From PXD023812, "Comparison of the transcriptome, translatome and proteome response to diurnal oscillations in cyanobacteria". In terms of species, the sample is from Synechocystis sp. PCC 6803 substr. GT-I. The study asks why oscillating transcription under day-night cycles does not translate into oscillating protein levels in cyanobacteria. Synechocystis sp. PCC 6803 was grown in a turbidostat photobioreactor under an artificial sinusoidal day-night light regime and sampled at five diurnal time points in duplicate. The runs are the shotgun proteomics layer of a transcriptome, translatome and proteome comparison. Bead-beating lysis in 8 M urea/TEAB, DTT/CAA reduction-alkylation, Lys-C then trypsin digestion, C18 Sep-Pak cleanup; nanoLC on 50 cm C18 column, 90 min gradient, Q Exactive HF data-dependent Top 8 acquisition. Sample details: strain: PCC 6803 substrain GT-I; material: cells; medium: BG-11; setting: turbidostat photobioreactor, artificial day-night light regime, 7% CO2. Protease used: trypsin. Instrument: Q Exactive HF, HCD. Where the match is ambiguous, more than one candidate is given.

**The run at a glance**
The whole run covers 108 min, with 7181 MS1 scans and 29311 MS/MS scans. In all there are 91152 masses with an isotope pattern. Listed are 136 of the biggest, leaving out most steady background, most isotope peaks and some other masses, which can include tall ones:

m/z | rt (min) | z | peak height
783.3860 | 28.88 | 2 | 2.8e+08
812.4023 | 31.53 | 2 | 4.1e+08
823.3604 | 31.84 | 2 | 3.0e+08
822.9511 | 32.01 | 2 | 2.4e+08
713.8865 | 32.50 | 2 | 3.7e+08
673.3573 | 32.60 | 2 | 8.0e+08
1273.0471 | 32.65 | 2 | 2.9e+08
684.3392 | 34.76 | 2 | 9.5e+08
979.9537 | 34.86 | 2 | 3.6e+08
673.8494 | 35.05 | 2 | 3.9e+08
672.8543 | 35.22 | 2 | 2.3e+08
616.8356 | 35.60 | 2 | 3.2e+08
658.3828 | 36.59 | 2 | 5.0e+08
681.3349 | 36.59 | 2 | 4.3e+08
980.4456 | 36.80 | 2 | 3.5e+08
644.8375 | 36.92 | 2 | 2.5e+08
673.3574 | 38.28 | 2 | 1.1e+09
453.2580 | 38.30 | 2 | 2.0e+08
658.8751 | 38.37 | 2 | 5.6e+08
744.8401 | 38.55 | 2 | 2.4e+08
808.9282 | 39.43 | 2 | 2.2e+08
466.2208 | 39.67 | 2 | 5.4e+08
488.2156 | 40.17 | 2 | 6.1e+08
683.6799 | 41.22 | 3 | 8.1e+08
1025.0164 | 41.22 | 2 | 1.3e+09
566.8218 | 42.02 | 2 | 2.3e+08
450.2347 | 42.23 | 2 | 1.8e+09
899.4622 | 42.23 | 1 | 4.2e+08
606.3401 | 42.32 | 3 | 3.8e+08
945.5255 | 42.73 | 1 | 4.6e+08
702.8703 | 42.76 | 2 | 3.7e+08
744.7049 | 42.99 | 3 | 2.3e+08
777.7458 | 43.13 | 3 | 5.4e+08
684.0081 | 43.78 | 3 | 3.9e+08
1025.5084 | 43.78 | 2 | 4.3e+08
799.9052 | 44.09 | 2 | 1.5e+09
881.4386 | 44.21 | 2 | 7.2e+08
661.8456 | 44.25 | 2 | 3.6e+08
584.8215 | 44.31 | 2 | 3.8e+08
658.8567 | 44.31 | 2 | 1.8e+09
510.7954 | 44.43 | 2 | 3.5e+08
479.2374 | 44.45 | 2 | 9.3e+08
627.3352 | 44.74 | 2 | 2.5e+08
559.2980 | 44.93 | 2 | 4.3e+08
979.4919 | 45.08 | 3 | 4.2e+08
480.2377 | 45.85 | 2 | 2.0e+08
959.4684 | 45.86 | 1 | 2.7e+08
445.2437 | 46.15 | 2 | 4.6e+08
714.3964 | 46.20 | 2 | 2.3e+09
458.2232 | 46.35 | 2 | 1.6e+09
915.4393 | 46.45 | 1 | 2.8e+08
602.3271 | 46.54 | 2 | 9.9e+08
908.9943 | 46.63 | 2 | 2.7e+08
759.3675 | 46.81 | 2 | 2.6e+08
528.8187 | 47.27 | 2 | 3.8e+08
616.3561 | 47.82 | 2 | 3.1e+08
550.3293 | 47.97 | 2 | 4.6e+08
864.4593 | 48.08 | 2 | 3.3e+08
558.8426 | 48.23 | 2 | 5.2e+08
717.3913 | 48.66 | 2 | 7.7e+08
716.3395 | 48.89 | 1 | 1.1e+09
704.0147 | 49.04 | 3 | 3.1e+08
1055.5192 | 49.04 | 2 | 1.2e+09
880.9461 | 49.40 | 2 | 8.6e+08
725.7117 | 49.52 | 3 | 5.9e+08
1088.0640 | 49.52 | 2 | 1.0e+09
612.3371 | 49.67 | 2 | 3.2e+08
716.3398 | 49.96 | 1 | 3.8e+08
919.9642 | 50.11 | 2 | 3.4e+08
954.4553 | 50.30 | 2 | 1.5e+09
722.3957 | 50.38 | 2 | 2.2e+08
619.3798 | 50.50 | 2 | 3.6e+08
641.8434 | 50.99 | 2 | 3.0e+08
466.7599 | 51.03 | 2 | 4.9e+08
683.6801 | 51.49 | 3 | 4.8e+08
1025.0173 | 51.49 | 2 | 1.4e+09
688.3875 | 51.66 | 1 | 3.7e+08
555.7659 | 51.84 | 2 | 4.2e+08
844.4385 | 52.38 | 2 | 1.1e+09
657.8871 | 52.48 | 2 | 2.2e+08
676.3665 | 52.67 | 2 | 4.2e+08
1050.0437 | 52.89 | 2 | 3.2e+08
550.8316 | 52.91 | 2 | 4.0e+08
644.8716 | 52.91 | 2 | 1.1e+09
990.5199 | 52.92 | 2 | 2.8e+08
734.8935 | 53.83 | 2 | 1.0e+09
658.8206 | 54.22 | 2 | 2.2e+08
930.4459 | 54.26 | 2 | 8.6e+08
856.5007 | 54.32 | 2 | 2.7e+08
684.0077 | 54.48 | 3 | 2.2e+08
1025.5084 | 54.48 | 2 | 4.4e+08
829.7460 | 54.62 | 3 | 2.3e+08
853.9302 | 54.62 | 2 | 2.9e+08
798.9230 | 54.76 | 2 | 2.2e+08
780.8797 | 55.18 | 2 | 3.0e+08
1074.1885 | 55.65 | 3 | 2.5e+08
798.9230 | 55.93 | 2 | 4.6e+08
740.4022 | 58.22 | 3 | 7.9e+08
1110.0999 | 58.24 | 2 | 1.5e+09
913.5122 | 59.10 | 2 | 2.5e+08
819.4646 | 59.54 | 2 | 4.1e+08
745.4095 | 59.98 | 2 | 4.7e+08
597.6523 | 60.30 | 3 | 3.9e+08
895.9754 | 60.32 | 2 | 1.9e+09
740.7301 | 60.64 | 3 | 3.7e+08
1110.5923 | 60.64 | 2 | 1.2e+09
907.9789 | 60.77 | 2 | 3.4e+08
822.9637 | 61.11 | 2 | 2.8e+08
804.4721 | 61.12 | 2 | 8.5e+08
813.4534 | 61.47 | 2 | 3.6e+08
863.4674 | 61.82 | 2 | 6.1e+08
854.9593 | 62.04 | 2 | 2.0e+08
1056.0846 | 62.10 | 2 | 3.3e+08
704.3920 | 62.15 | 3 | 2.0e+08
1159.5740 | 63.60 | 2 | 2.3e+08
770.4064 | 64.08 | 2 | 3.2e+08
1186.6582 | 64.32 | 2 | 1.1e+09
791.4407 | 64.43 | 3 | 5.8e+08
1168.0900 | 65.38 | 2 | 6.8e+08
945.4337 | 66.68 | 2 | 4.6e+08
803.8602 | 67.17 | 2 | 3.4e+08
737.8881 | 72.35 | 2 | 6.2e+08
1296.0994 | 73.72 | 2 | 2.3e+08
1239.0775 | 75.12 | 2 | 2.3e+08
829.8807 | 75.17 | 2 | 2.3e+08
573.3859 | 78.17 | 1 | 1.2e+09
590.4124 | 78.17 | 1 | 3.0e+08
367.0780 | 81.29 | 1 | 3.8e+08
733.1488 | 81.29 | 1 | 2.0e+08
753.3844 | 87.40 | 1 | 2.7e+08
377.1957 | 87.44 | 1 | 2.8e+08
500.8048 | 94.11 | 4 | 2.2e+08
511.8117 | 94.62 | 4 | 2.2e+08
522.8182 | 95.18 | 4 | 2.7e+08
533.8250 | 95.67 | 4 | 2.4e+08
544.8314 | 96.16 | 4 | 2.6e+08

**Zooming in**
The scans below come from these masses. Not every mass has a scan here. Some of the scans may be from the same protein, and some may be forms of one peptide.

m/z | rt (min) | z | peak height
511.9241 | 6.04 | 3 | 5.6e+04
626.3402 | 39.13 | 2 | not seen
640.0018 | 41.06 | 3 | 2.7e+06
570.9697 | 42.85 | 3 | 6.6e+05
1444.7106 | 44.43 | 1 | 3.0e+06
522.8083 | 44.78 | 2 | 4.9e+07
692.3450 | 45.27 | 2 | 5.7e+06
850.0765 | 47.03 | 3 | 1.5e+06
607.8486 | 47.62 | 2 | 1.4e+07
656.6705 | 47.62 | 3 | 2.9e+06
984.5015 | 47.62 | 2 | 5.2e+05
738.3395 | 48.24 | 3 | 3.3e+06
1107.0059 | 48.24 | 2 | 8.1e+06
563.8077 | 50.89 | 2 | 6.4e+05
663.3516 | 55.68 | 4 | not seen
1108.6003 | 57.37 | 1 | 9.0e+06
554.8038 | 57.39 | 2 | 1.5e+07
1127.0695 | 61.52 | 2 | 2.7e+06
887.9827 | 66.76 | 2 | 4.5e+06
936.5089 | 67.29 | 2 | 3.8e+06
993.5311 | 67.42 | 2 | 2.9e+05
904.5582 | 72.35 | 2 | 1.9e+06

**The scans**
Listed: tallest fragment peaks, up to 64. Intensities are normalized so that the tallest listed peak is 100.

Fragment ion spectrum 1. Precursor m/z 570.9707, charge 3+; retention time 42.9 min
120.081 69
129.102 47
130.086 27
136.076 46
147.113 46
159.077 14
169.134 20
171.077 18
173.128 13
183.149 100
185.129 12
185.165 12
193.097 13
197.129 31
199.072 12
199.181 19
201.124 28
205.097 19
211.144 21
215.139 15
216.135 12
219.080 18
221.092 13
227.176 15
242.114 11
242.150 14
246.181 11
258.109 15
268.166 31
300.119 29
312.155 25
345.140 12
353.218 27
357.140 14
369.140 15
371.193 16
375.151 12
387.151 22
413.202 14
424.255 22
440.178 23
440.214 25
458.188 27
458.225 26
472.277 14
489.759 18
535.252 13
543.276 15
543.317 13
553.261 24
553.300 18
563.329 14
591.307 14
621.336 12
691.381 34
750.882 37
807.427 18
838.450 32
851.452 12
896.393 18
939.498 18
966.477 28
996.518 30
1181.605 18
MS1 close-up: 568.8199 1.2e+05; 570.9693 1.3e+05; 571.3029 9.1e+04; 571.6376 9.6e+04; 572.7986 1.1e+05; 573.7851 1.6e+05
Shortlist:
1. PIGYVSKDDVYDLVK 99%
Peak annotations:
120.081 69 ?
129.102 47 y1-H2O
130.086 27 y1-NH3
136.076 46 immonium Y
147.113 46 y1
159.077 14 ?
169.134 20 ?
171.077 18 ?
173.128 13 ?
183.149 100 a2
185.129 12 ?
185.165 12 ?
193.097 13 ?
197.129 31 ?
199.072 12 ?
199.181 19 ?
201.124 28 ?
205.097 19 ?
211.144 21 b2
215.139 15 ?
216.135 12 ?
219.080 18 ?
221.092 13 ?
227.176 15 ?
242.114 11 ?
242.150 14 ?
246.181 11 y2
258.109 15 ?
268.166 31 b3
300.119 29 ?
312.155 25 ?
345.140 12 ?
353.218 27 ?
357.140 14 ?
369.140 15 ?
371.193 16 ?
375.151 12 ?
387.151 22 ?
413.202 14 ?
424.255 22 ?
440.178 23 ?
440.214 25 ?
458.188 27 ?
458.225 26 internal KDDV
472.277 14 ?
489.759 18 ?
535.252 13 ?
543.276 15 ?
543.317 13 ?
553.261 24 ?
553.300 18 ?
563.329 14 ?
591.307 14 y10++
621.336 12 ?
691.381 34 ?
750.882 37 y13++
807.427 18 y14++
838.450 32 ?
851.452 12 y7
896.393 18 ?
939.498 18 ?
966.477 28 y8
996.518 30 ?
1181.605 18 y10

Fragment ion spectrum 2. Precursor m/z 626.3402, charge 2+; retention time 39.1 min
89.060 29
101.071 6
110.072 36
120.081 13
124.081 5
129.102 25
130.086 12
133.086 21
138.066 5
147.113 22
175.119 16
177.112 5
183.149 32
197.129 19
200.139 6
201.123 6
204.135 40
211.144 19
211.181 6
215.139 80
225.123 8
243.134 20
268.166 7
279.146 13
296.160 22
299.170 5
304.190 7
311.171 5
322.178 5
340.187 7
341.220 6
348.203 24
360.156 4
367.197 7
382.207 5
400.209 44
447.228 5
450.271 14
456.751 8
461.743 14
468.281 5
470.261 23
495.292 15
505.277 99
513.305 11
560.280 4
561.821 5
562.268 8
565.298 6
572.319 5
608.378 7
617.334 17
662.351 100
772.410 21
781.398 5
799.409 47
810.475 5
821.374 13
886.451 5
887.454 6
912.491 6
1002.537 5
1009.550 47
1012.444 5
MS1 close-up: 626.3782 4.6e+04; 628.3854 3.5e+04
Shortlist:
1. ELPIHPDFVGK 99%
Peak annotations:
89.060 29 ?
101.071 6 ?
110.072 36 immonium H
120.081 13 immonium F
124.081 5 ?
129.102 25 y1-H2O
130.086 12 y1-NH3
133.086 21 ?
138.066 5 ?
147.113 22 y1
175.119 16 ?
177.112 5 ?
183.149 32 internal LP-CO
197.129 19 ?
200.139 6 ?
201.123 6 ?
204.135 40 y2
211.144 19 internal LP
211.181 6 ?
215.139 80 a2
225.123 8 b2-H2O
243.134 20 b2
268.166 7 ?
279.146 13 ?
296.160 22 ?
299.170 5 ?
304.190 7 ?
311.171 5 ?
322.178 5 b3-H2O
340.187 7 b3
341.220 6 ?
348.203 24 internal PIH
360.156 4 internal PDF
367.197 7 ?
382.207 5 ?
400.209 44 y7++
447.228 5 ?
450.271 14 y4
456.751 8 y8++
461.743 14 ?
468.281 5 ?
470.261 23 ?
495.292 15 ?
505.277 99 y9++
513.305 11 ?
560.280 4 internal PIHPD
561.821 5 y10++
562.268 8 ?
565.298 6 y5
572.319 5 b5-H2O
608.378 7 ?
617.334 17 p-H2O++
662.351 100 y6
772.410 21 ?
781.398 5 y7-H2O
799.409 47 y7
810.475 5 ?
821.374 13 ?
886.451 5 ?
887.454 6 ?
912.491 6 y8
1002.537 5 ?
1009.550 47 y9
1012.444 5 ?

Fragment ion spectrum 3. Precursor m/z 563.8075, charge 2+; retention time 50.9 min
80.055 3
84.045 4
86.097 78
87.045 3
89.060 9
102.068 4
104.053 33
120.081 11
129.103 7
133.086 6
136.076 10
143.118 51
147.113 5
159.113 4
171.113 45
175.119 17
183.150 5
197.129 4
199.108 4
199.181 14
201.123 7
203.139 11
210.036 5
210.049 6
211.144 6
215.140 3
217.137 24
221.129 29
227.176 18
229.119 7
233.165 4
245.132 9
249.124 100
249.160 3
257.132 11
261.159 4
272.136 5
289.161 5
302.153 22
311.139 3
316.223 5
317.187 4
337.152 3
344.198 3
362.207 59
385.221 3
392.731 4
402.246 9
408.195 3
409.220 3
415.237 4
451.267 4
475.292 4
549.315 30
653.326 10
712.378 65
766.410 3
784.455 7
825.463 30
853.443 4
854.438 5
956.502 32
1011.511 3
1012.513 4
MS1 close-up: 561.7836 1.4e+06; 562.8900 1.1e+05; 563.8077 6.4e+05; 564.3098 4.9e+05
Shortlist:
1. AVMLYFINR 99%
Peak annotations:
80.055 3 ?
84.045 4 ?
86.097 78 immonium L/I
87.045 3 ?
89.060 9 ?
102.068 4 ?
104.053 33 immonium M
120.081 11 immonium F
129.103 7 ?
133.086 6 ?
136.076 10 immonium Y
143.118 51 a2
147.113 5 ?
159.113 4 ?
171.113 45 b2
175.119 17 y1
183.150 5 ?
197.129 4 ?
199.108 4 ?
199.181 14 ?
201.123 7 ?
203.139 11 ?
210.036 5 ?
210.049 6 ?
211.144 6 ?
215.140 3 ?
217.137 24 internal ML-CO
221.129 29 ?
227.176 18 ?
229.119 7 ?
233.165 4 internal FI-CO
245.132 9 internal ML
249.124 100 ?
249.160 3 ?
257.132 11 ?
261.159 4 internal FI
272.136 5 y2-NH3
289.161 5 y2
302.153 22 b3
311.139 3 internal YF
316.223 5 ?
317.187 4 ?
337.152 3 ?
344.198 3 internal VML
362.207 59 ?
385.221 3 y3-NH3
392.731 4 ?
402.246 9 y3
408.195 3 internal MLY
409.220 3 ?
415.237 4 b4
451.267 4 ?
475.292 4 ?
549.315 30 y4
653.326 10 ?
712.378 65 y5
766.410 3 ?
784.455 7 ?
825.463 30 y6
853.443 4 ?
854.438 5 ?
956.502 32 y7
1011.511 3 ?
1012.513 4 ?

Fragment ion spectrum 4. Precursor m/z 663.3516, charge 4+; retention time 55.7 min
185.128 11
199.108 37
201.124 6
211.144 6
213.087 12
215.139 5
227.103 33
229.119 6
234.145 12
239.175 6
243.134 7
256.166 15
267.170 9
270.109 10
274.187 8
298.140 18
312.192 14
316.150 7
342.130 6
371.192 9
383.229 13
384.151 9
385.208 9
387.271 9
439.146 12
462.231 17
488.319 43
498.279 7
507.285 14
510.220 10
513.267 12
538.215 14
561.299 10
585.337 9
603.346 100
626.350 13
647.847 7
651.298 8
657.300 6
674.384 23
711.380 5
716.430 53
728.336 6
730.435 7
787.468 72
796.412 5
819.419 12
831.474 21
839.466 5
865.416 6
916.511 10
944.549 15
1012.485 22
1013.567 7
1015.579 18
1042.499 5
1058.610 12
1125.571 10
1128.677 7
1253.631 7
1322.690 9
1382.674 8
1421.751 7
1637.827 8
Shortlist:
1. AAIEQIFQQHGVVTDPEAIDTLVR 99%
Peak annotations:
185.128 11 internal AI
199.108 37 internal PE-CO
201.124 6 internal VT
211.144 6 ?
213.087 12 internal DP
215.139 5 internal TL
227.103 33 internal PE
229.119 6 internal ID
234.145 12 ?
239.175 6 ?
243.134 7 internal IE
256.166 15 b3
267.170 9 ?
270.109 10 ?
274.187 8 y2
298.140 18 internal PEA
312.192 14 ?
316.150 7 internal VTD
342.130 6 internal DPE
371.192 9 internal IEQ
383.229 13 ?
384.151 9 ?
385.208 9 b4
387.271 9 y3
439.146 12 ?
462.231 17 ?
488.319 43 y4
498.279 7 y9-H2O++
507.285 14 y9++
510.220 10 ?
513.267 12 b5
538.215 14 ?
561.299 10 ?
585.337 9 y5-H2O
603.346 100 y5
626.350 13 b6
647.847 7 ?
651.298 8 ?
657.300 6 ?
674.384 23 ?
711.380 5 b13++
716.430 53 y6
728.336 6 ?
730.435 7 ?
787.468 72 y7
796.412 5 ?
819.419 12 b15++
831.474 21 ?
839.466 5 ?
865.416 6 ?
916.511 10 y8
944.549 15 ?
1012.485 22 ?
1013.567 7 y9
1015.579 18 ?
1042.499 5 ?
1058.610 12 ?
1125.571 10 ?
1128.677 7 ?
1253.631 7 ?
1322.690 9 b12
1382.674 8 ?
1421.751 7 b13
1637.827 8 b15

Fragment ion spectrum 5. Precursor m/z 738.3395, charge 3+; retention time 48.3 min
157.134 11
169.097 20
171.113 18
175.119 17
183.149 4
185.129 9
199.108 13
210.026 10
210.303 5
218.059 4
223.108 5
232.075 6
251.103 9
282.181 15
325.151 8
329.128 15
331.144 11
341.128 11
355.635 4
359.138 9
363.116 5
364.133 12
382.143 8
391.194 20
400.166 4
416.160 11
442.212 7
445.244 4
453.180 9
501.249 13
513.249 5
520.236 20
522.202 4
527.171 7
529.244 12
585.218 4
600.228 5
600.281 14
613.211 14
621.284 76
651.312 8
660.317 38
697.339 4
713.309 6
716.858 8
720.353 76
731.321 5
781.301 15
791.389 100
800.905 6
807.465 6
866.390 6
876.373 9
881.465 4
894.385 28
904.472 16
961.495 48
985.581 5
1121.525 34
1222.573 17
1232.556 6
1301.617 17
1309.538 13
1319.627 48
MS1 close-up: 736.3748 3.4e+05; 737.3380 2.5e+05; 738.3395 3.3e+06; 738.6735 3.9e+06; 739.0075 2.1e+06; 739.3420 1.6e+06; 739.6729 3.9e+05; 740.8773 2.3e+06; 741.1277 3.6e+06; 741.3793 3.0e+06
Shortlist:
1. YSMAC[Carbamidomethyl]PALPTC[Carbamidomethyl]GLAVTESER 99%
Peak annotations:
157.134 11 internal AL-CO
169.097 20 internal PA
171.113 18 internal GL
175.119 17 y1
183.149 4 ?
185.129 9 internal AL
199.108 13 internal PT
210.026 10 ?
210.303 5 ?
218.059 4 internal C[Carbamidomethyl]G
223.108 5 a2
232.075 6 internal AC[Carbamidomethyl]
251.103 9 b2
282.181 15 internal PAL
325.151 8 ?
329.128 15 internal AC[Carbamidomethyl]P
331.144 11 internal C[Carbamidomethyl]GL
341.128 11 internal PTC[Carbamidomethyl]-H2O
355.635 4 ?
359.138 9 internal PTC[Carbamidomethyl]
363.116 5 internal MAC[Carbamidomethyl]
364.133 12 b3-H2O
382.143 8 b3
391.194 20 y3
400.166 4 internal AC[Carbamidomethyl]PA
416.160 11 internal PTC[Carbamidomethyl]G
442.212 7 internal C[Carbamidomethyl]PAL
445.244 4 ?
453.180 9 b4
501.249 13 ?
513.249 5 ?
520.236 20 y4
522.202 4 ?
527.171 7 ?
529.244 12 internal PTC[Carbamidomethyl]GL
585.218 4 a5
600.228 5 ?
600.281 14 internal PTC[Carbamidomethyl]GLA
613.211 14 b5
621.284 76 y5
651.312 8 y12-H2O++
660.317 38 y12++
697.339 4 ?
713.309 6 ?
716.858 8 y13++
720.353 76 y6
731.321 5 ?
781.301 15 b7
791.389 100 y7
800.905 6 y15++
807.465 6 ?
866.390 6 a8
876.373 9 b8-H2O
881.465 4 ?
894.385 28 b8
904.472 16 y8
961.495 48 y9
985.581 5 ?
1121.525 34 y10
1222.573 17 y11
1232.556 6 ?
1301.617 17 y12-H2O
1309.538 13 b12
1319.627 48 y12

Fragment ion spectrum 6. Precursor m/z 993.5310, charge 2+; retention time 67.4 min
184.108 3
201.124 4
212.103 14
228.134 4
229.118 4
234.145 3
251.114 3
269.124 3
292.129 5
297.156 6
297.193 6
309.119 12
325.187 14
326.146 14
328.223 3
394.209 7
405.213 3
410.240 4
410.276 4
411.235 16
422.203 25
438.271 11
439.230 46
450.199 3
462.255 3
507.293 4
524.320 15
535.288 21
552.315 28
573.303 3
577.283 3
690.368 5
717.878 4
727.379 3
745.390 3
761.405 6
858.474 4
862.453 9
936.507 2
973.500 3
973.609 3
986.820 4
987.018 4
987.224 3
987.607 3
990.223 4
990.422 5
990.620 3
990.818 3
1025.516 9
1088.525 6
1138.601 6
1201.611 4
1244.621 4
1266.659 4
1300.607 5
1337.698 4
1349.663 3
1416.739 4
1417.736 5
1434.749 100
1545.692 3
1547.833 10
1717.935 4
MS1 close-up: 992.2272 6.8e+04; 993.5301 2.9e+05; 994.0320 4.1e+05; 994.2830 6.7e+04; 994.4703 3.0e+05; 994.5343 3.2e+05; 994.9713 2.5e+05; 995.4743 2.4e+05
Shortlist:
1. NPGGLIPAQLYTALDDLSK 99%
Peak annotations:
184.108 3 a2
201.124 4 internal LS
212.103 14 b2
228.134 4 internal GGL
229.118 4 internal LD
234.145 3 y2
251.114 3 b3-H2O
269.124 3 b3
292.129 5 ?
297.156 6 internal PAQ
297.193 6 ?
309.119 12 b4-NH3
325.187 14 internal PGGL
326.146 14 b4
328.223 3 ?
394.209 7 ?
405.213 3 internal QLY
410.240 4 internal IPAQ
410.276 4 ?
411.235 16 a5
422.203 25 b5-NH3
438.271 11 internal PGGLI
439.230 46 b5
450.199 3 ?
462.255 3 y4
507.293 4 ?
524.320 15 a6
535.288 21 b6-NH3
552.315 28 b6
573.303 3 internal PAQLY
577.283 3 y5
690.368 5 y6
717.878 4 y13++
727.379 3 ?
745.390 3 ?
761.405 6 y7
858.474 4 ?
862.453 9 y8
936.507 2 y18++
973.500 3 ?
973.609 3 ?
986.820 4 ?
987.018 4 ?
987.224 3 ?
987.607 3 ?
990.223 4 ?
990.422 5 ?
990.620 3 ?
990.818 3 ?
1025.516 9 y9
1088.525 6 ?
1138.601 6 y10
1201.611 4 ?
1244.621 4 ?
1266.659 4 y11
1300.607 5 ?
1337.698 4 y12
1349.663 3 ?
1416.739 4 y13-H2O
1417.736 5 y13-H2O 13C
1434.749 100 y13
1545.692 3 ?
1547.833 10 y14
1717.935 4 y16

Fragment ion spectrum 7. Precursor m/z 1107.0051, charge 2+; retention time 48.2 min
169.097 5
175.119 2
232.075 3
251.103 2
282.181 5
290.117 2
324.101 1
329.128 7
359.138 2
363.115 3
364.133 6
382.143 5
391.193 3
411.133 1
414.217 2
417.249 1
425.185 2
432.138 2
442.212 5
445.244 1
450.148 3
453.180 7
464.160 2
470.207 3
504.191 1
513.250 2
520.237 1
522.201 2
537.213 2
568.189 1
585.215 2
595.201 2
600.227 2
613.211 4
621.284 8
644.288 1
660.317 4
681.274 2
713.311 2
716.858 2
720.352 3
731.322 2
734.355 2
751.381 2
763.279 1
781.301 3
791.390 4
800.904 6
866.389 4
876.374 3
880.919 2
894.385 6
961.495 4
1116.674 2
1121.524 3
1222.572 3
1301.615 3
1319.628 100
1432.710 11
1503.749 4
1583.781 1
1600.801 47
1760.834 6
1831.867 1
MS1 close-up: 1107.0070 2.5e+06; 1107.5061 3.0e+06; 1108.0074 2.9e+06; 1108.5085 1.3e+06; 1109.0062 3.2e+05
The same neutral mass as scan 5, in a different charge state and at about the same time. Recurring here: that scan's y7, y9, y10, y11, y12, y12++, y13++ and y15++.
Shortlist:
1. YSMAC[Carbamidomethyl]PALPTC[Carbamidomethyl]GLAVTESER 99%
Peak annotations:
169.097 5 internal PA
175.119 2 y1
232.075 3 internal AC[Carbamidomethyl]
251.103 2 b2
282.181 5 internal PAL
290.117 2 internal SMA
324.101 1 ?
329.128 7 internal AC[Carbamidomethyl]P
359.138 2 internal PTC[Carbamidomethyl]
363.115 3 internal MAC[Carbamidomethyl]
364.133 6 b3-H2O
382.143 5 b3
391.193 3 y3
411.133 1 ?
414.217 2 ?
417.249 1 ?
425.185 2 a4
432.138 2 ?
442.212 5 internal C[Carbamidomethyl]PAL
445.244 1 ?
450.148 3 internal SMAC[Carbamidomethyl]
453.180 7 b4
464.160 2 ?
470.207 3 ?
504.191 1 ?
513.250 2 ?
520.237 1 y4
522.201 2 ?
537.213 2 ?
568.189 1 ?
585.215 2 a5
595.201 2 b5-H2O
600.227 2 ?
613.211 4 b5
621.284 8 y5
644.288 1 ?
660.317 4 y12++
681.274 2 ?
713.311 2 ?
716.858 2 y13++
720.352 3 y6
731.322 2 ?
734.355 2 ?
751.381 2 ?
763.279 1 ?
781.301 3 b7
791.390 4 y7
800.904 6 y15++
866.389 4 a8
876.374 3 b8-H2O
880.919 2 y16++
894.385 6 b8
961.495 4 y9
1116.674 2 ?
1121.524 3 y10
1222.572 3 y11
1301.615 3 y12-H2O
1319.628 100 y12
1432.710 11 y13
1503.749 4 y14
1583.781 1 y15-NH3
1600.801 47 y15
1760.834 6 y16
1831.867 1 y17

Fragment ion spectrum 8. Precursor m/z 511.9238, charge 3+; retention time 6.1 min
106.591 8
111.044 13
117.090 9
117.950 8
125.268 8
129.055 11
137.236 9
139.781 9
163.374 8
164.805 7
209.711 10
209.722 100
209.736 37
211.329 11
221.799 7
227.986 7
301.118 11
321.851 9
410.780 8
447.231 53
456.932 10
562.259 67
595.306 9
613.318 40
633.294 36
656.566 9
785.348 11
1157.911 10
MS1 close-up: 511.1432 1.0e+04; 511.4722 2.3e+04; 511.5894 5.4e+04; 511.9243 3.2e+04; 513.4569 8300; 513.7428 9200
Shortlist: unknown

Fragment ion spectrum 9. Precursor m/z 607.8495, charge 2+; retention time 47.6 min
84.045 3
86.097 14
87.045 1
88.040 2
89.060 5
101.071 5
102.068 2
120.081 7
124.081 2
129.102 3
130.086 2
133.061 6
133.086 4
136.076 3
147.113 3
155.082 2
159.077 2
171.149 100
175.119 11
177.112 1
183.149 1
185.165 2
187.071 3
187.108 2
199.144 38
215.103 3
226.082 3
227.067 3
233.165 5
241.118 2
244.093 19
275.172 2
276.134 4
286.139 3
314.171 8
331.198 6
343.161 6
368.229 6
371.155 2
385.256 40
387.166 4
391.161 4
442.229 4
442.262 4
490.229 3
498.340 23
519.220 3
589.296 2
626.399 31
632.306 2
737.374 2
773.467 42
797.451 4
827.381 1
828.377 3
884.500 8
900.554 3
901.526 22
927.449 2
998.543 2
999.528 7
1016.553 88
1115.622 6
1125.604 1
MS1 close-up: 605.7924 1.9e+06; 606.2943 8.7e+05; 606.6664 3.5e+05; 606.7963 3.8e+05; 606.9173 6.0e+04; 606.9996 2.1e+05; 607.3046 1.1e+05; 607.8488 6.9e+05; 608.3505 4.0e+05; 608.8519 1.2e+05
Shortlist:
1. VVDQFQLPLR 99%
Peak annotations:
84.045 3 immonium Q-NH3
86.097 14 immonium L/I
87.045 1 ?
88.040 2 immonium D
89.060 5 ?
101.071 5 immonium Q
102.068 2 ?
120.081 7 immonium F
124.081 2 ?
129.102 3 ?
130.086 2 ?
133.061 6 ?
133.086 4 ?
136.076 3 ?
147.113 3 ?
155.082 2 ?
159.077 2 ?
171.149 100 a2
175.119 11 y1
177.112 1 ?
183.149 1 ?
185.165 2 ?
187.071 3 ?
187.108 2 internal VD-CO
199.144 38 b2
215.103 3 internal VD
226.082 3 ?
227.067 3 ?
233.165 5 ?
241.118 2 ?
244.093 19 internal DQ
275.172 2 ?
276.134 4 internal QF
286.139 3 ?
314.171 8 b3
331.198 6 ?
343.161 6 internal VDQ
368.229 6 y3-NH3
371.155 2 ?
385.256 40 y3
387.166 4 ?
391.161 4 internal DQF
442.229 4 b4
442.262 4 ?
490.229 3 internal VDQF
498.340 23 y4
519.220 3 internal DQFQ
589.296 2 b5
626.399 31 y5
632.306 2 ?
737.374 2 ?
773.467 42 y6
797.451 4 ?
827.381 1 ?
828.377 3 ?
884.500 8 y7-NH3
900.554 3 ?
901.526 22 y7
927.449 2 ?
998.543 2 y8-H2O
999.528 7 y8-NH3
1016.553 88 y8
1115.622 6 y9
1125.604 1 ?

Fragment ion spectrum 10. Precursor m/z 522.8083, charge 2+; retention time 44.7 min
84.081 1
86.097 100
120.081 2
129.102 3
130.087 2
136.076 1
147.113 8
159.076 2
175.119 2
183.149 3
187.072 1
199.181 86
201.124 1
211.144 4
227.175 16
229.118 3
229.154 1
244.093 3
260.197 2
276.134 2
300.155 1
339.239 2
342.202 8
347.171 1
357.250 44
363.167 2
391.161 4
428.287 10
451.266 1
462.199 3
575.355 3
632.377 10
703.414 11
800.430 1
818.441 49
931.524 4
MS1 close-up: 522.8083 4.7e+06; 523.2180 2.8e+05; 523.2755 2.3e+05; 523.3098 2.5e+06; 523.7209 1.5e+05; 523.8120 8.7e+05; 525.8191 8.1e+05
Shortlist:
1. LIDAGFAPLK 99%
Peak annotations:
84.081 1 immonium K-NH3
86.097 100 immonium L/I
120.081 2 immonium F
129.102 3 y1-H2O
130.087 2 y1-NH3
136.076 1 ?
147.113 8 y1
159.076 2 internal DA-CO
175.119 2 ?
183.149 3 internal PL-CO
187.072 1 internal DA
199.181 86 a2
201.124 1 internal ID-CO
211.144 4 internal PL
227.175 16 b2
229.118 3 internal ID
229.154 1 ?
244.093 3 internal DAG
260.197 2 y2
276.134 2 internal AGF
300.155 1 internal IDA
339.239 2 y3-H2O
342.202 8 b3
347.171 1 internal AGFA
357.250 44 y3
363.167 2 ?
391.161 4 internal DAGF
428.287 10 y4
451.266 1 ?
462.199 3 ?
575.355 3 y5
632.377 10 y6
703.414 11 y7
800.430 1 y8-H2O
818.441 49 y8
931.524 4 y9

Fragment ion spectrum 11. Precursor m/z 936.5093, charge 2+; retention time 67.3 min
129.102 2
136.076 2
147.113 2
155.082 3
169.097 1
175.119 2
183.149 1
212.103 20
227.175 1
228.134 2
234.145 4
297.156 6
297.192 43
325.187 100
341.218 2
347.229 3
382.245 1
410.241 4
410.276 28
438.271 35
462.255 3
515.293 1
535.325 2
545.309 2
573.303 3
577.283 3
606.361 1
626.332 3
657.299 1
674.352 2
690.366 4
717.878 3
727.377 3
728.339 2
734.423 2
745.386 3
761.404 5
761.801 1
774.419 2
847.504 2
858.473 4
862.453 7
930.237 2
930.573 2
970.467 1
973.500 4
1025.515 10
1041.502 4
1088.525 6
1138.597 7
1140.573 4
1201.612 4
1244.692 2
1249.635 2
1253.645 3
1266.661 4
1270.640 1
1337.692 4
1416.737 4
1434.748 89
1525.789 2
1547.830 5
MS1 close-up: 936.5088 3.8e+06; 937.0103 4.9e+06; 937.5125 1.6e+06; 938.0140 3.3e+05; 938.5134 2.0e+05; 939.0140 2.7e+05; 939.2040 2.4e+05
Relative to scan 6, this peptide measures about 114.04 Da lighter. Recurring here: scan 6's y8, y9, y10, y11, y12, y13, y13++ and y14. Moved by the same mass: that scan's b3 to 155.08 (b2 here), b4 to 212.10 (b3 here), b5 to 325.19 (b4 here), b6 to 438.27 (b5 here).
Shortlist:
1. PGGLIPAQLYTALDDLSK 99%
Peak annotations:
129.102 2 y1-H2O
136.076 2 immonium Y
147.113 2 y1
155.082 3 b2
169.097 1 internal PA
175.119 2 ?
183.149 1 ?
212.103 20 b3
227.175 1 internal LI
228.134 2 internal GGL
234.145 4 y2
297.156 6 internal PAQ
297.192 43 a4
325.187 100 b4
341.218 2 internal GGLI
347.229 3 y3
382.245 1 ?
410.241 4 internal IPAQ
410.276 28 a5
438.271 35 b5
462.255 3 y4
515.293 1 ?
535.325 2 b6
545.309 2 ?
573.303 3 internal PAQLY
577.283 3 y5
606.361 1 b7
626.332 3 ?
657.299 1 ?
674.352 2 internal PAQLYT
690.366 4 y6
717.878 3 y13++
727.377 3 ?
728.339 2 ?
734.423 2 b8
745.386 3 ?
761.404 5 y7
761.801 1 ?
774.419 2 y14++
847.504 2 b9
858.473 4 ?
862.453 7 y8
930.237 2 ?
930.573 2 ?
970.467 1 ?
973.500 4 ?
1025.515 10 y9
1041.502 4 ?
1088.525 6 ?
1138.597 7 y10
1140.573 4 ?
1201.612 4 ?
1244.692 2 ?
1249.635 2 y11-NH3
1253.645 3 ?
1266.661 4 y11
1270.640 1 ?
1337.692 4 y12
1416.737 4 y13-H2O
1434.748 89 y13
1525.789 2 b15
1547.830 5 y14

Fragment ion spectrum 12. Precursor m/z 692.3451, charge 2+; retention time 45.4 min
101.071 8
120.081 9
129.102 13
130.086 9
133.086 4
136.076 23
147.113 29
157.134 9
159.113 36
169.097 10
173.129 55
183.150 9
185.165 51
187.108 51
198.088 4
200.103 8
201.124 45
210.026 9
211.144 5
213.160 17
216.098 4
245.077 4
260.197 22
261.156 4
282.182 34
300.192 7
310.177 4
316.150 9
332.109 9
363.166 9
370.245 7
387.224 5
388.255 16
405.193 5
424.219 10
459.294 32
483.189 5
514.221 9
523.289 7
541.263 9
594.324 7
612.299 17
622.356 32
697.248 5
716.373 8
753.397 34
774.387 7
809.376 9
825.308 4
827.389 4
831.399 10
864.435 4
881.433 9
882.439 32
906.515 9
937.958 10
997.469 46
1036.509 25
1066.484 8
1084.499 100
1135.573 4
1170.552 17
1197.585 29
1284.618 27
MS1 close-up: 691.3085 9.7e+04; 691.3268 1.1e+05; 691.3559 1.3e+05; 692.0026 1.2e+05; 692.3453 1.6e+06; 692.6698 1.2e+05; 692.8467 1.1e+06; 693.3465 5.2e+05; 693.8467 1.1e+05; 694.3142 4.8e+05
Shortlist:
1. VSLSDEMYAQLK 99%
Peak annotations:
101.071 8 immonium Q
120.081 9 ?
129.102 13 y1-H2O
130.086 9 y1-NH3
133.086 4 ?
136.076 23 immonium Y
147.113 29 y1
157.134 9 ?
159.113 36 a2
169.097 10 b2-H2O
173.129 55 internal SL-CO
183.150 9 ?
185.165 51 ?
187.108 51 b2
198.088 4 ?
200.103 8 internal AQ
201.124 45 internal SL
210.026 9 ?
211.144 5 ?
213.160 17 ?
216.098 4 ?
245.077 4 internal DE
260.197 22 y2
261.156 4 ?
282.182 34 b3-H2O
300.192 7 b3
310.177 4 ?
316.150 9 internal LSD
332.109 9 internal SDE
363.166 9 internal YAQ
370.245 7 y3-H2O
387.224 5 b4
388.255 16 y3
405.193 5 ?
424.219 10 ?
459.294 32 y4
483.189 5 ?
514.221 9 ?
523.289 7 ?
541.263 9 ?
594.324 7 ?
612.299 17 ?
622.356 32 y5
697.248 5 ?
716.373 8 ?
753.397 34 y6
774.387 7 ?
809.376 9 ?
825.308 4 ?
827.389 4 ?
831.399 10 ?
864.435 4 y7-H2O
881.433 9 ?
882.439 32 y7
906.515 9 ?
937.958 10 ?
997.469 46 y8
1036.509 25 ?
1066.484 8 y9-H2O
1084.499 100 y9
1135.573 4 ?
1170.552 17 ?
1197.585 29 y10
1284.618 27 y11

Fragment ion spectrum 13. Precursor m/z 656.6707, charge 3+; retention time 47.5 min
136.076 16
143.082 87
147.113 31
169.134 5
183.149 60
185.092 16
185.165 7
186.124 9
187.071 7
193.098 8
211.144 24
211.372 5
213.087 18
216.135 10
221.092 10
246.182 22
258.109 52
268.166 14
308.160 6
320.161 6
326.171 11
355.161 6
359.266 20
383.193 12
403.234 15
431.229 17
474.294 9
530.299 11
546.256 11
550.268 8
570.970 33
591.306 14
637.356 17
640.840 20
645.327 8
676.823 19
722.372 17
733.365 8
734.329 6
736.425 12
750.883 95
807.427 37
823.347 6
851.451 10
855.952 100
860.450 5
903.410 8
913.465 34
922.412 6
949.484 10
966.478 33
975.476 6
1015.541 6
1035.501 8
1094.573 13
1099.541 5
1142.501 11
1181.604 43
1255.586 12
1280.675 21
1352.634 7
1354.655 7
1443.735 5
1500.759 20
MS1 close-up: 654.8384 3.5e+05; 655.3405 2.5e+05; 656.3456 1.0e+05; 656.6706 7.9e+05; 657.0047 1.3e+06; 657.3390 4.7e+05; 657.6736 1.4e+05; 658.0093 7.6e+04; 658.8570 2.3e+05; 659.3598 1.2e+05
Against scan 1, the neutral mass is about 257.10 Da heavier. Shared peaks include scan 1's y1, y2, y7, y8, y10, y10++, y13++ and y14++.
Shortlist:
1. AADPIGYVSKDDVYDLVK 99%
Peak annotations:
136.076 16 immonium Y
143.082 87 b2
147.113 31 y1
169.134 5 ?
183.149 60 internal PI-CO
185.092 16 internal DP-CO
185.165 7 ?
186.124 9 ?
187.071 7 internal AD
193.098 8 internal GY-CO
211.144 24 internal PI
211.372 5 ?
213.087 18 internal DP
216.135 10 internal SK
221.092 10 internal GY
246.182 22 y2
258.109 52 b3
268.166 14 internal PIG
308.160 6 ?
320.161 6 internal GYV
326.171 11 internal DPI
355.161 6 b4
359.266 20 y3
383.193 12 internal DPIG
403.234 15 ?
431.229 17 internal PIGY
474.294 9 y4
530.299 11 internal PIGYV
546.256 11 ?
550.268 8 ?
570.970 33 y15+++
591.306 14 y10++
637.356 17 y5
640.840 20 y11++
645.327 8 ?
676.823 19 ?
722.372 17 y12++
733.365 8 ?
734.329 6 ?
736.425 12 y6
750.883 95 y13++
807.427 37 y14++
823.347 6 ?
851.451 10 y7
855.952 100 y15++
860.450 5 ?
903.410 8 ?
913.465 34 y16++
922.412 6 ?
949.484 10 ?
966.478 33 y8
975.476 6 ?
1015.541 6 ?
1035.501 8 ?
1094.573 13 y9
1099.541 5 b11-H2O
1142.501 11 ?
1181.604 43 y10
1255.586 12 ?
1280.675 21 y11
1352.634 7 ?
1354.655 7 ?
1443.735 5 y12
1500.759 20 y13

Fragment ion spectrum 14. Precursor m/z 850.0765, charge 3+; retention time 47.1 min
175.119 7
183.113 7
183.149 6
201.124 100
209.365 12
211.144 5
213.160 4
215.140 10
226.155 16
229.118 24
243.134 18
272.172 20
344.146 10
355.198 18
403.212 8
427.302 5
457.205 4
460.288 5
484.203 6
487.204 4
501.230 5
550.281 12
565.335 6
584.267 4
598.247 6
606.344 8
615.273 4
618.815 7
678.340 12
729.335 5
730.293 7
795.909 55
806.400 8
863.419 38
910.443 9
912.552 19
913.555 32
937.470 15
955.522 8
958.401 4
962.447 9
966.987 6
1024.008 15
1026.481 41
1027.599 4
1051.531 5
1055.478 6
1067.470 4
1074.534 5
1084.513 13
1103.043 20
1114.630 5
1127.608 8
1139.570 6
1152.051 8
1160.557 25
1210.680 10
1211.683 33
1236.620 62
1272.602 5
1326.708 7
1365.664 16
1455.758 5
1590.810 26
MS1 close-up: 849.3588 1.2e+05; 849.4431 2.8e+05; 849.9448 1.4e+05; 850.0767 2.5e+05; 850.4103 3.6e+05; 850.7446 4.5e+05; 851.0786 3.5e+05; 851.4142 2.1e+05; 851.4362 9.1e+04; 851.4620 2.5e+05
Shortlist:
1. DLN[Deamidated]GTNLNDPKEPIYGQQFMPR 99%
Peak annotations:
175.119 7 y1
183.113 7 ?
183.149 6 internal PI-CO
201.124 100 a2
209.365 12 ?
211.144 5 internal PI
213.160 4 ?
215.140 10 ?
226.155 16 internal PK
229.118 24 b2
243.134 18 ?
272.172 20 y2
344.146 10 b3
355.198 18 internal PKE
403.212 8 y3
427.302 5 ?
457.205 4 internal NLND
460.288 5 ?
484.203 6 b5-H2O
487.204 4 ?
501.230 5 ?
550.281 12 y4
565.335 6 internal PKEPI
584.267 4 ?
598.247 6 b6-H2O
606.344 8 ?
615.273 4 ?
618.815 7 y10++
678.340 12 y5
729.335 5 b7
730.293 7 ?
795.909 55 y13++
806.400 8 y6
863.419 38 y7
910.443 9 y15++
912.552 19 ?
913.555 32 ?
937.470 15 ?
955.522 8 ?
958.401 4 ?
962.447 9 ?
966.987 6 y16++
1024.008 15 y17++
1026.481 41 y8
1027.599 4 ?
1051.531 5 ?
1055.478 6 ?
1067.470 4 ?
1074.534 5 y18++
1084.513 13 ?
1103.043 20 y19++
1114.630 5 ?
1127.608 8 ?
1139.570 6 y9
1152.051 8 y20-NH3++
1160.557 25 y20++
1210.680 10 ?
1211.683 33 ?
1236.620 62 y10
1272.602 5 ?
1326.708 7 ?
1365.664 16 y11
1455.758 5 ?
1590.810 26 y13

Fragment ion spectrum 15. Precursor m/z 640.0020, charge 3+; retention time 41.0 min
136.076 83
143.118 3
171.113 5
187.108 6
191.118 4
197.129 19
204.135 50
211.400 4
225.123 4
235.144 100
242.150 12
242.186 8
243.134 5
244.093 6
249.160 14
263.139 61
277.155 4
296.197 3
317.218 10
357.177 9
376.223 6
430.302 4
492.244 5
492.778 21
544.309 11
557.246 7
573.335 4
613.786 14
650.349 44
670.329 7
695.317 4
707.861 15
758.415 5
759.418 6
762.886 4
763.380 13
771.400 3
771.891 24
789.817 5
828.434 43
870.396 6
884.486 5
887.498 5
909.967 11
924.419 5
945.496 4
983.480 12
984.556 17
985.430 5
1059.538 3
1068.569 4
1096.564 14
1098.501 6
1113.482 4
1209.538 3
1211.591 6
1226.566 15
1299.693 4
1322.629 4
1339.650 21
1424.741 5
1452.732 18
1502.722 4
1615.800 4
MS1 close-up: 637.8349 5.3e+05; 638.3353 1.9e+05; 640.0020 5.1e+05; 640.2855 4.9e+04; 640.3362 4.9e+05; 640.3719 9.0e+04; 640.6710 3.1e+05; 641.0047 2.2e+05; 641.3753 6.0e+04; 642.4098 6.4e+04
Shortlist:
1. VYLQDPDGRDTVELIKG 99%
Peak annotations:
136.076 83 immonium Y
143.118 3 ?
171.113 5 ?
187.108 6 y2-NH3
191.118 4 ?
197.129 19 ?
204.135 50 y2
211.400 4 ?
225.123 4 internal EL-H2O
235.144 100 a2
242.150 12 internal LQ
242.186 8 internal IK
243.134 5 internal EL
244.093 6 internal QD
249.160 14 internal YL-CO
263.139 61 b2
277.155 4 internal YL
296.197 3 ?
317.218 10 y3
357.177 9 internal LQD
376.223 6 b3
430.302 4 y4
492.244 5 ?
492.778 21 ?
544.309 11 y10++
557.246 7 ?
573.335 4 ?
613.786 14 ?
650.349 44 y12++
670.329 7 ?
695.317 4 ?
707.861 15 y13++
758.415 5 ?
759.418 6 ?
762.886 4 y14-H2O++
763.380 13 y14-NH3++
771.400 3 ?
771.891 24 y14++
789.817 5 ?
828.434 43 y15++
870.396 6 b8-H2O
884.486 5 ?
887.498 5 ?
909.967 11 y16++
924.419 5 ?
945.496 4 ?
983.480 12 ?
984.556 17 ?
985.430 5 ?
1059.538 3 ?
1068.569 4 ?
1096.564 14 ?
1098.501 6 ?
1113.482 4 ?
1209.538 3 ?
1211.591 6 ?
1226.566 15 ?
1299.693 4 y12
1322.629 4 ?
1339.650 21 ?
1424.741 5 ?
1452.732 18 ?
1502.722 4 ?
1615.800 4 ?

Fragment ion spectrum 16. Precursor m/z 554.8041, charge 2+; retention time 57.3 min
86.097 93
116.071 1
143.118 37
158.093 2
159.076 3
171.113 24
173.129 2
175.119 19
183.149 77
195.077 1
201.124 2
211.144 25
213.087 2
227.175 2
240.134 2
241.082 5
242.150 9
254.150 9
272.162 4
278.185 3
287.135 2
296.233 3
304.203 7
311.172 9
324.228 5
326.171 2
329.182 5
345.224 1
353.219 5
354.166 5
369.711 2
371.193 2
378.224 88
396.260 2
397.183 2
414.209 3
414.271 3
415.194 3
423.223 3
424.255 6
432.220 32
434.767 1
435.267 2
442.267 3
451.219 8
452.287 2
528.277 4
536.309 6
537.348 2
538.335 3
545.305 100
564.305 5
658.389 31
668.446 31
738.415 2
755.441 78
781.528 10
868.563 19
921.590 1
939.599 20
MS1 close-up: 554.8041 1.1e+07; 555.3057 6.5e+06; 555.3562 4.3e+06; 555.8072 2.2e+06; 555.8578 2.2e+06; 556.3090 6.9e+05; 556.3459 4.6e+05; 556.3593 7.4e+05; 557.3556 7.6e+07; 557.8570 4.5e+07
Shortlist:
1. [Gln->pyro-Glu]-QELPILQER 99%
Peak annotations:
86.097 93 immonium L/I
116.071 1 ?
143.118 37 ?
158.093 2 y1-NH3
159.076 3 ?
171.113 24 ?
173.129 2 ?
175.119 19 y1
183.149 77 internal LP-CO
195.077 1 ?
201.124 2 ?
211.144 25 internal LP
213.087 2 a2
227.175 2 internal IL
240.134 2 ?
241.082 5 b2
242.150 9 internal LQ
254.150 9 ?
272.162 4 ?
278.185 3 ?
287.135 2 y2-NH3
296.233 3 ?
304.203 7 ?
311.172 9 ?
324.228 5 internal LPI
326.171 2 a3
329.182 5 ?
345.224 1 ?
353.219 5 ?
354.166 5 b3
369.711 2 y6-NH3++
371.193 2 internal LQE
378.224 88 y6++
396.260 2 ?
397.183 2 ?
414.209 3 y3-H2O
414.271 3 ?
415.194 3 y3-NH3
423.223 3 a4
424.255 6 ?
432.220 32 y3
434.767 1 y7++
435.267 2 ?
442.267 3 ?
451.219 8 b4
452.287 2 internal PILQ
528.277 4 y4-NH3
536.309 6 a5
537.348 2 ?
538.335 3 ?
545.305 100 y4
564.305 5 b5
658.389 31 y5
668.446 31 ?
738.415 2 y6-NH3
755.441 78 y6
781.528 10 ?
868.563 19 ?
921.590 1 ?
939.599 20 ?

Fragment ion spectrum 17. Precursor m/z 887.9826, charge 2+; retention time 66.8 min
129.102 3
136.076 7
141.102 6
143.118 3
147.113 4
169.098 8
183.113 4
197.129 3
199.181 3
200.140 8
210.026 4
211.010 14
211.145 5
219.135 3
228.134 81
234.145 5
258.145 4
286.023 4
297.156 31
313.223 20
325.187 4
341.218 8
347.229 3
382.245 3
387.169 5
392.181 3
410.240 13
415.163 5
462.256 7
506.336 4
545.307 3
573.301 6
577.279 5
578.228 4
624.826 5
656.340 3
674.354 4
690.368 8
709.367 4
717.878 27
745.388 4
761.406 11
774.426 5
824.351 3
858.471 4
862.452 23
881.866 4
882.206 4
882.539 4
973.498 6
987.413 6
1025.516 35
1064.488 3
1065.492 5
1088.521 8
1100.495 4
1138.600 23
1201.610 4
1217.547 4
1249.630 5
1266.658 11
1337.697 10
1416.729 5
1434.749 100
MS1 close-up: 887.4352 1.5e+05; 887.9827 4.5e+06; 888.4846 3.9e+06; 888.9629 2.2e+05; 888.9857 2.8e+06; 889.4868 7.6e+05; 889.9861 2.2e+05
Relative to scan 11, this peptide measures about 97.05 Da lighter. The peaks in common include that scan's y8, y9, y10, y11, y12, y13, y13++ and y14++. Shifted by that mass: that scan's b4 to 228.13 (b3 here), b5 to 341.22 (b4 here).
Shortlist:
1. GGLIPAQLYTALDDLSK 99%
Peak annotations:
129.102 3 y1-H2O
136.076 7 immonium Y
141.102 6 internal PA-CO
143.118 3 ?
147.113 4 y1
169.098 8 internal PA
183.113 4 ?
197.129 3 ?
199.181 3 ?
200.140 8 a3
210.026 4 ?
211.010 14 ?
211.145 5 internal IP
219.135 3 ?
228.134 81 b3
234.145 5 y2
258.145 4 ?
286.023 4 ?
297.156 31 internal PAQ
313.223 20 a4
325.187 4 ?
341.218 8 b4
347.229 3 y3
382.245 3 ?
387.169 5 ?
392.181 3 ?
410.240 13 internal IPAQ
415.163 5 ?
462.256 7 y4
506.336 4 ?
545.307 3 ?
573.301 6 internal PAQLY
577.279 5 y5
578.228 4 ?
624.826 5 y11-H2O++
656.340 3 ?
674.354 4 internal PAQLYT
690.368 8 y6
709.367 4 y13-NH3++
717.878 27 y13++
745.388 4 ?
761.406 11 y7
774.426 5 y14++
824.351 3 ?
858.471 4 ?
862.452 23 y8
881.866 4 ?
882.206 4 ?
882.539 4 ?
973.498 6 ?
987.413 6 ?
1025.516 35 y9
1064.488 3 ?
1065.492 5 ?
1088.521 8 ?
1100.495 4 ?
1138.600 23 y10
1201.610 4 ?
1217.547 4 ?
1249.630 5 y11-NH3
1266.658 11 y11
1337.697 10 y12
1416.729 5 y13-H2O
1434.749 100 y13

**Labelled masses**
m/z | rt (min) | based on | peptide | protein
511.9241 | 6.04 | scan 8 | unknown | -
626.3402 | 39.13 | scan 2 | ELPIHPDFVGK | pyrR
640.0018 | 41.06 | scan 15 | VYLQDPDGRDTVELIKG | pyrR
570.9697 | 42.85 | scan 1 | PIGYVSKDDVYDLVK | sir
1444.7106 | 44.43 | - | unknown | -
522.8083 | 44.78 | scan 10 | LIDAGFAPLK | Ssr1528 protein (P74769)
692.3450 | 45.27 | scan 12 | VSLSDEMYAQLK | sir
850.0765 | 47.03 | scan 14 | DLN[Deamidated]GTNLNDPKEPIYGQQFMPR | sir
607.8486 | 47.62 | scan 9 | VVDQFQLPLR | sir
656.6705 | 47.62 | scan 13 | AADPIGYVSKDDVYDLVK | sir
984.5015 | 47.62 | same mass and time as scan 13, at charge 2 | AADPIGYVSKDDVYDLVK | sir
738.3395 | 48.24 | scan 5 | YSMAC[Carbamidomethyl]PALPTC[Carbamidomethyl]GLAVTESER | sir
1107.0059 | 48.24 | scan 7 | YSMAC[Carbamidomethyl]PALPTC[Carbamidomethyl]GLAVTESER | sir
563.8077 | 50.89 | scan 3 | AVMLYFINR | sfsA
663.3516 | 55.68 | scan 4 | AAIEQIFQQHGVVTDPEAIDTLVR | sir
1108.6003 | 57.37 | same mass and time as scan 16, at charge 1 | [Gln->pyro-Glu]-QELPILQER | psbE
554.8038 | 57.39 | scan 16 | [Gln->pyro-Glu]-QELPILQER | psbE
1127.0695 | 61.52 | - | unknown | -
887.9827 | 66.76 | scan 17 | GGLIPAQLYTALDDLSK | sir
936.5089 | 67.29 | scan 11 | PGGLIPAQLYTALDDLSK | sir
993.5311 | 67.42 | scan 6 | NPGGLIPAQLYTALDDLSK | sir
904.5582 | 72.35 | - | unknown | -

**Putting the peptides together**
- Scans 1, 4, 5, 6, 7, 9, 11, 12, 13, 14 and 17: 10 peptides of Sulfite reductase [ferredoxin] (sir, P72854). These scans cover residues 78-96, 206-227, 284-301, 396-405, 423-466 and 600-611 of its 635 residues.
- Scans 2 and 15: 2 peptides of Bifunctional protein PyrR (pyrR, Q55758). These scans cover residues 140-150 and 162-178 of its 178 residues.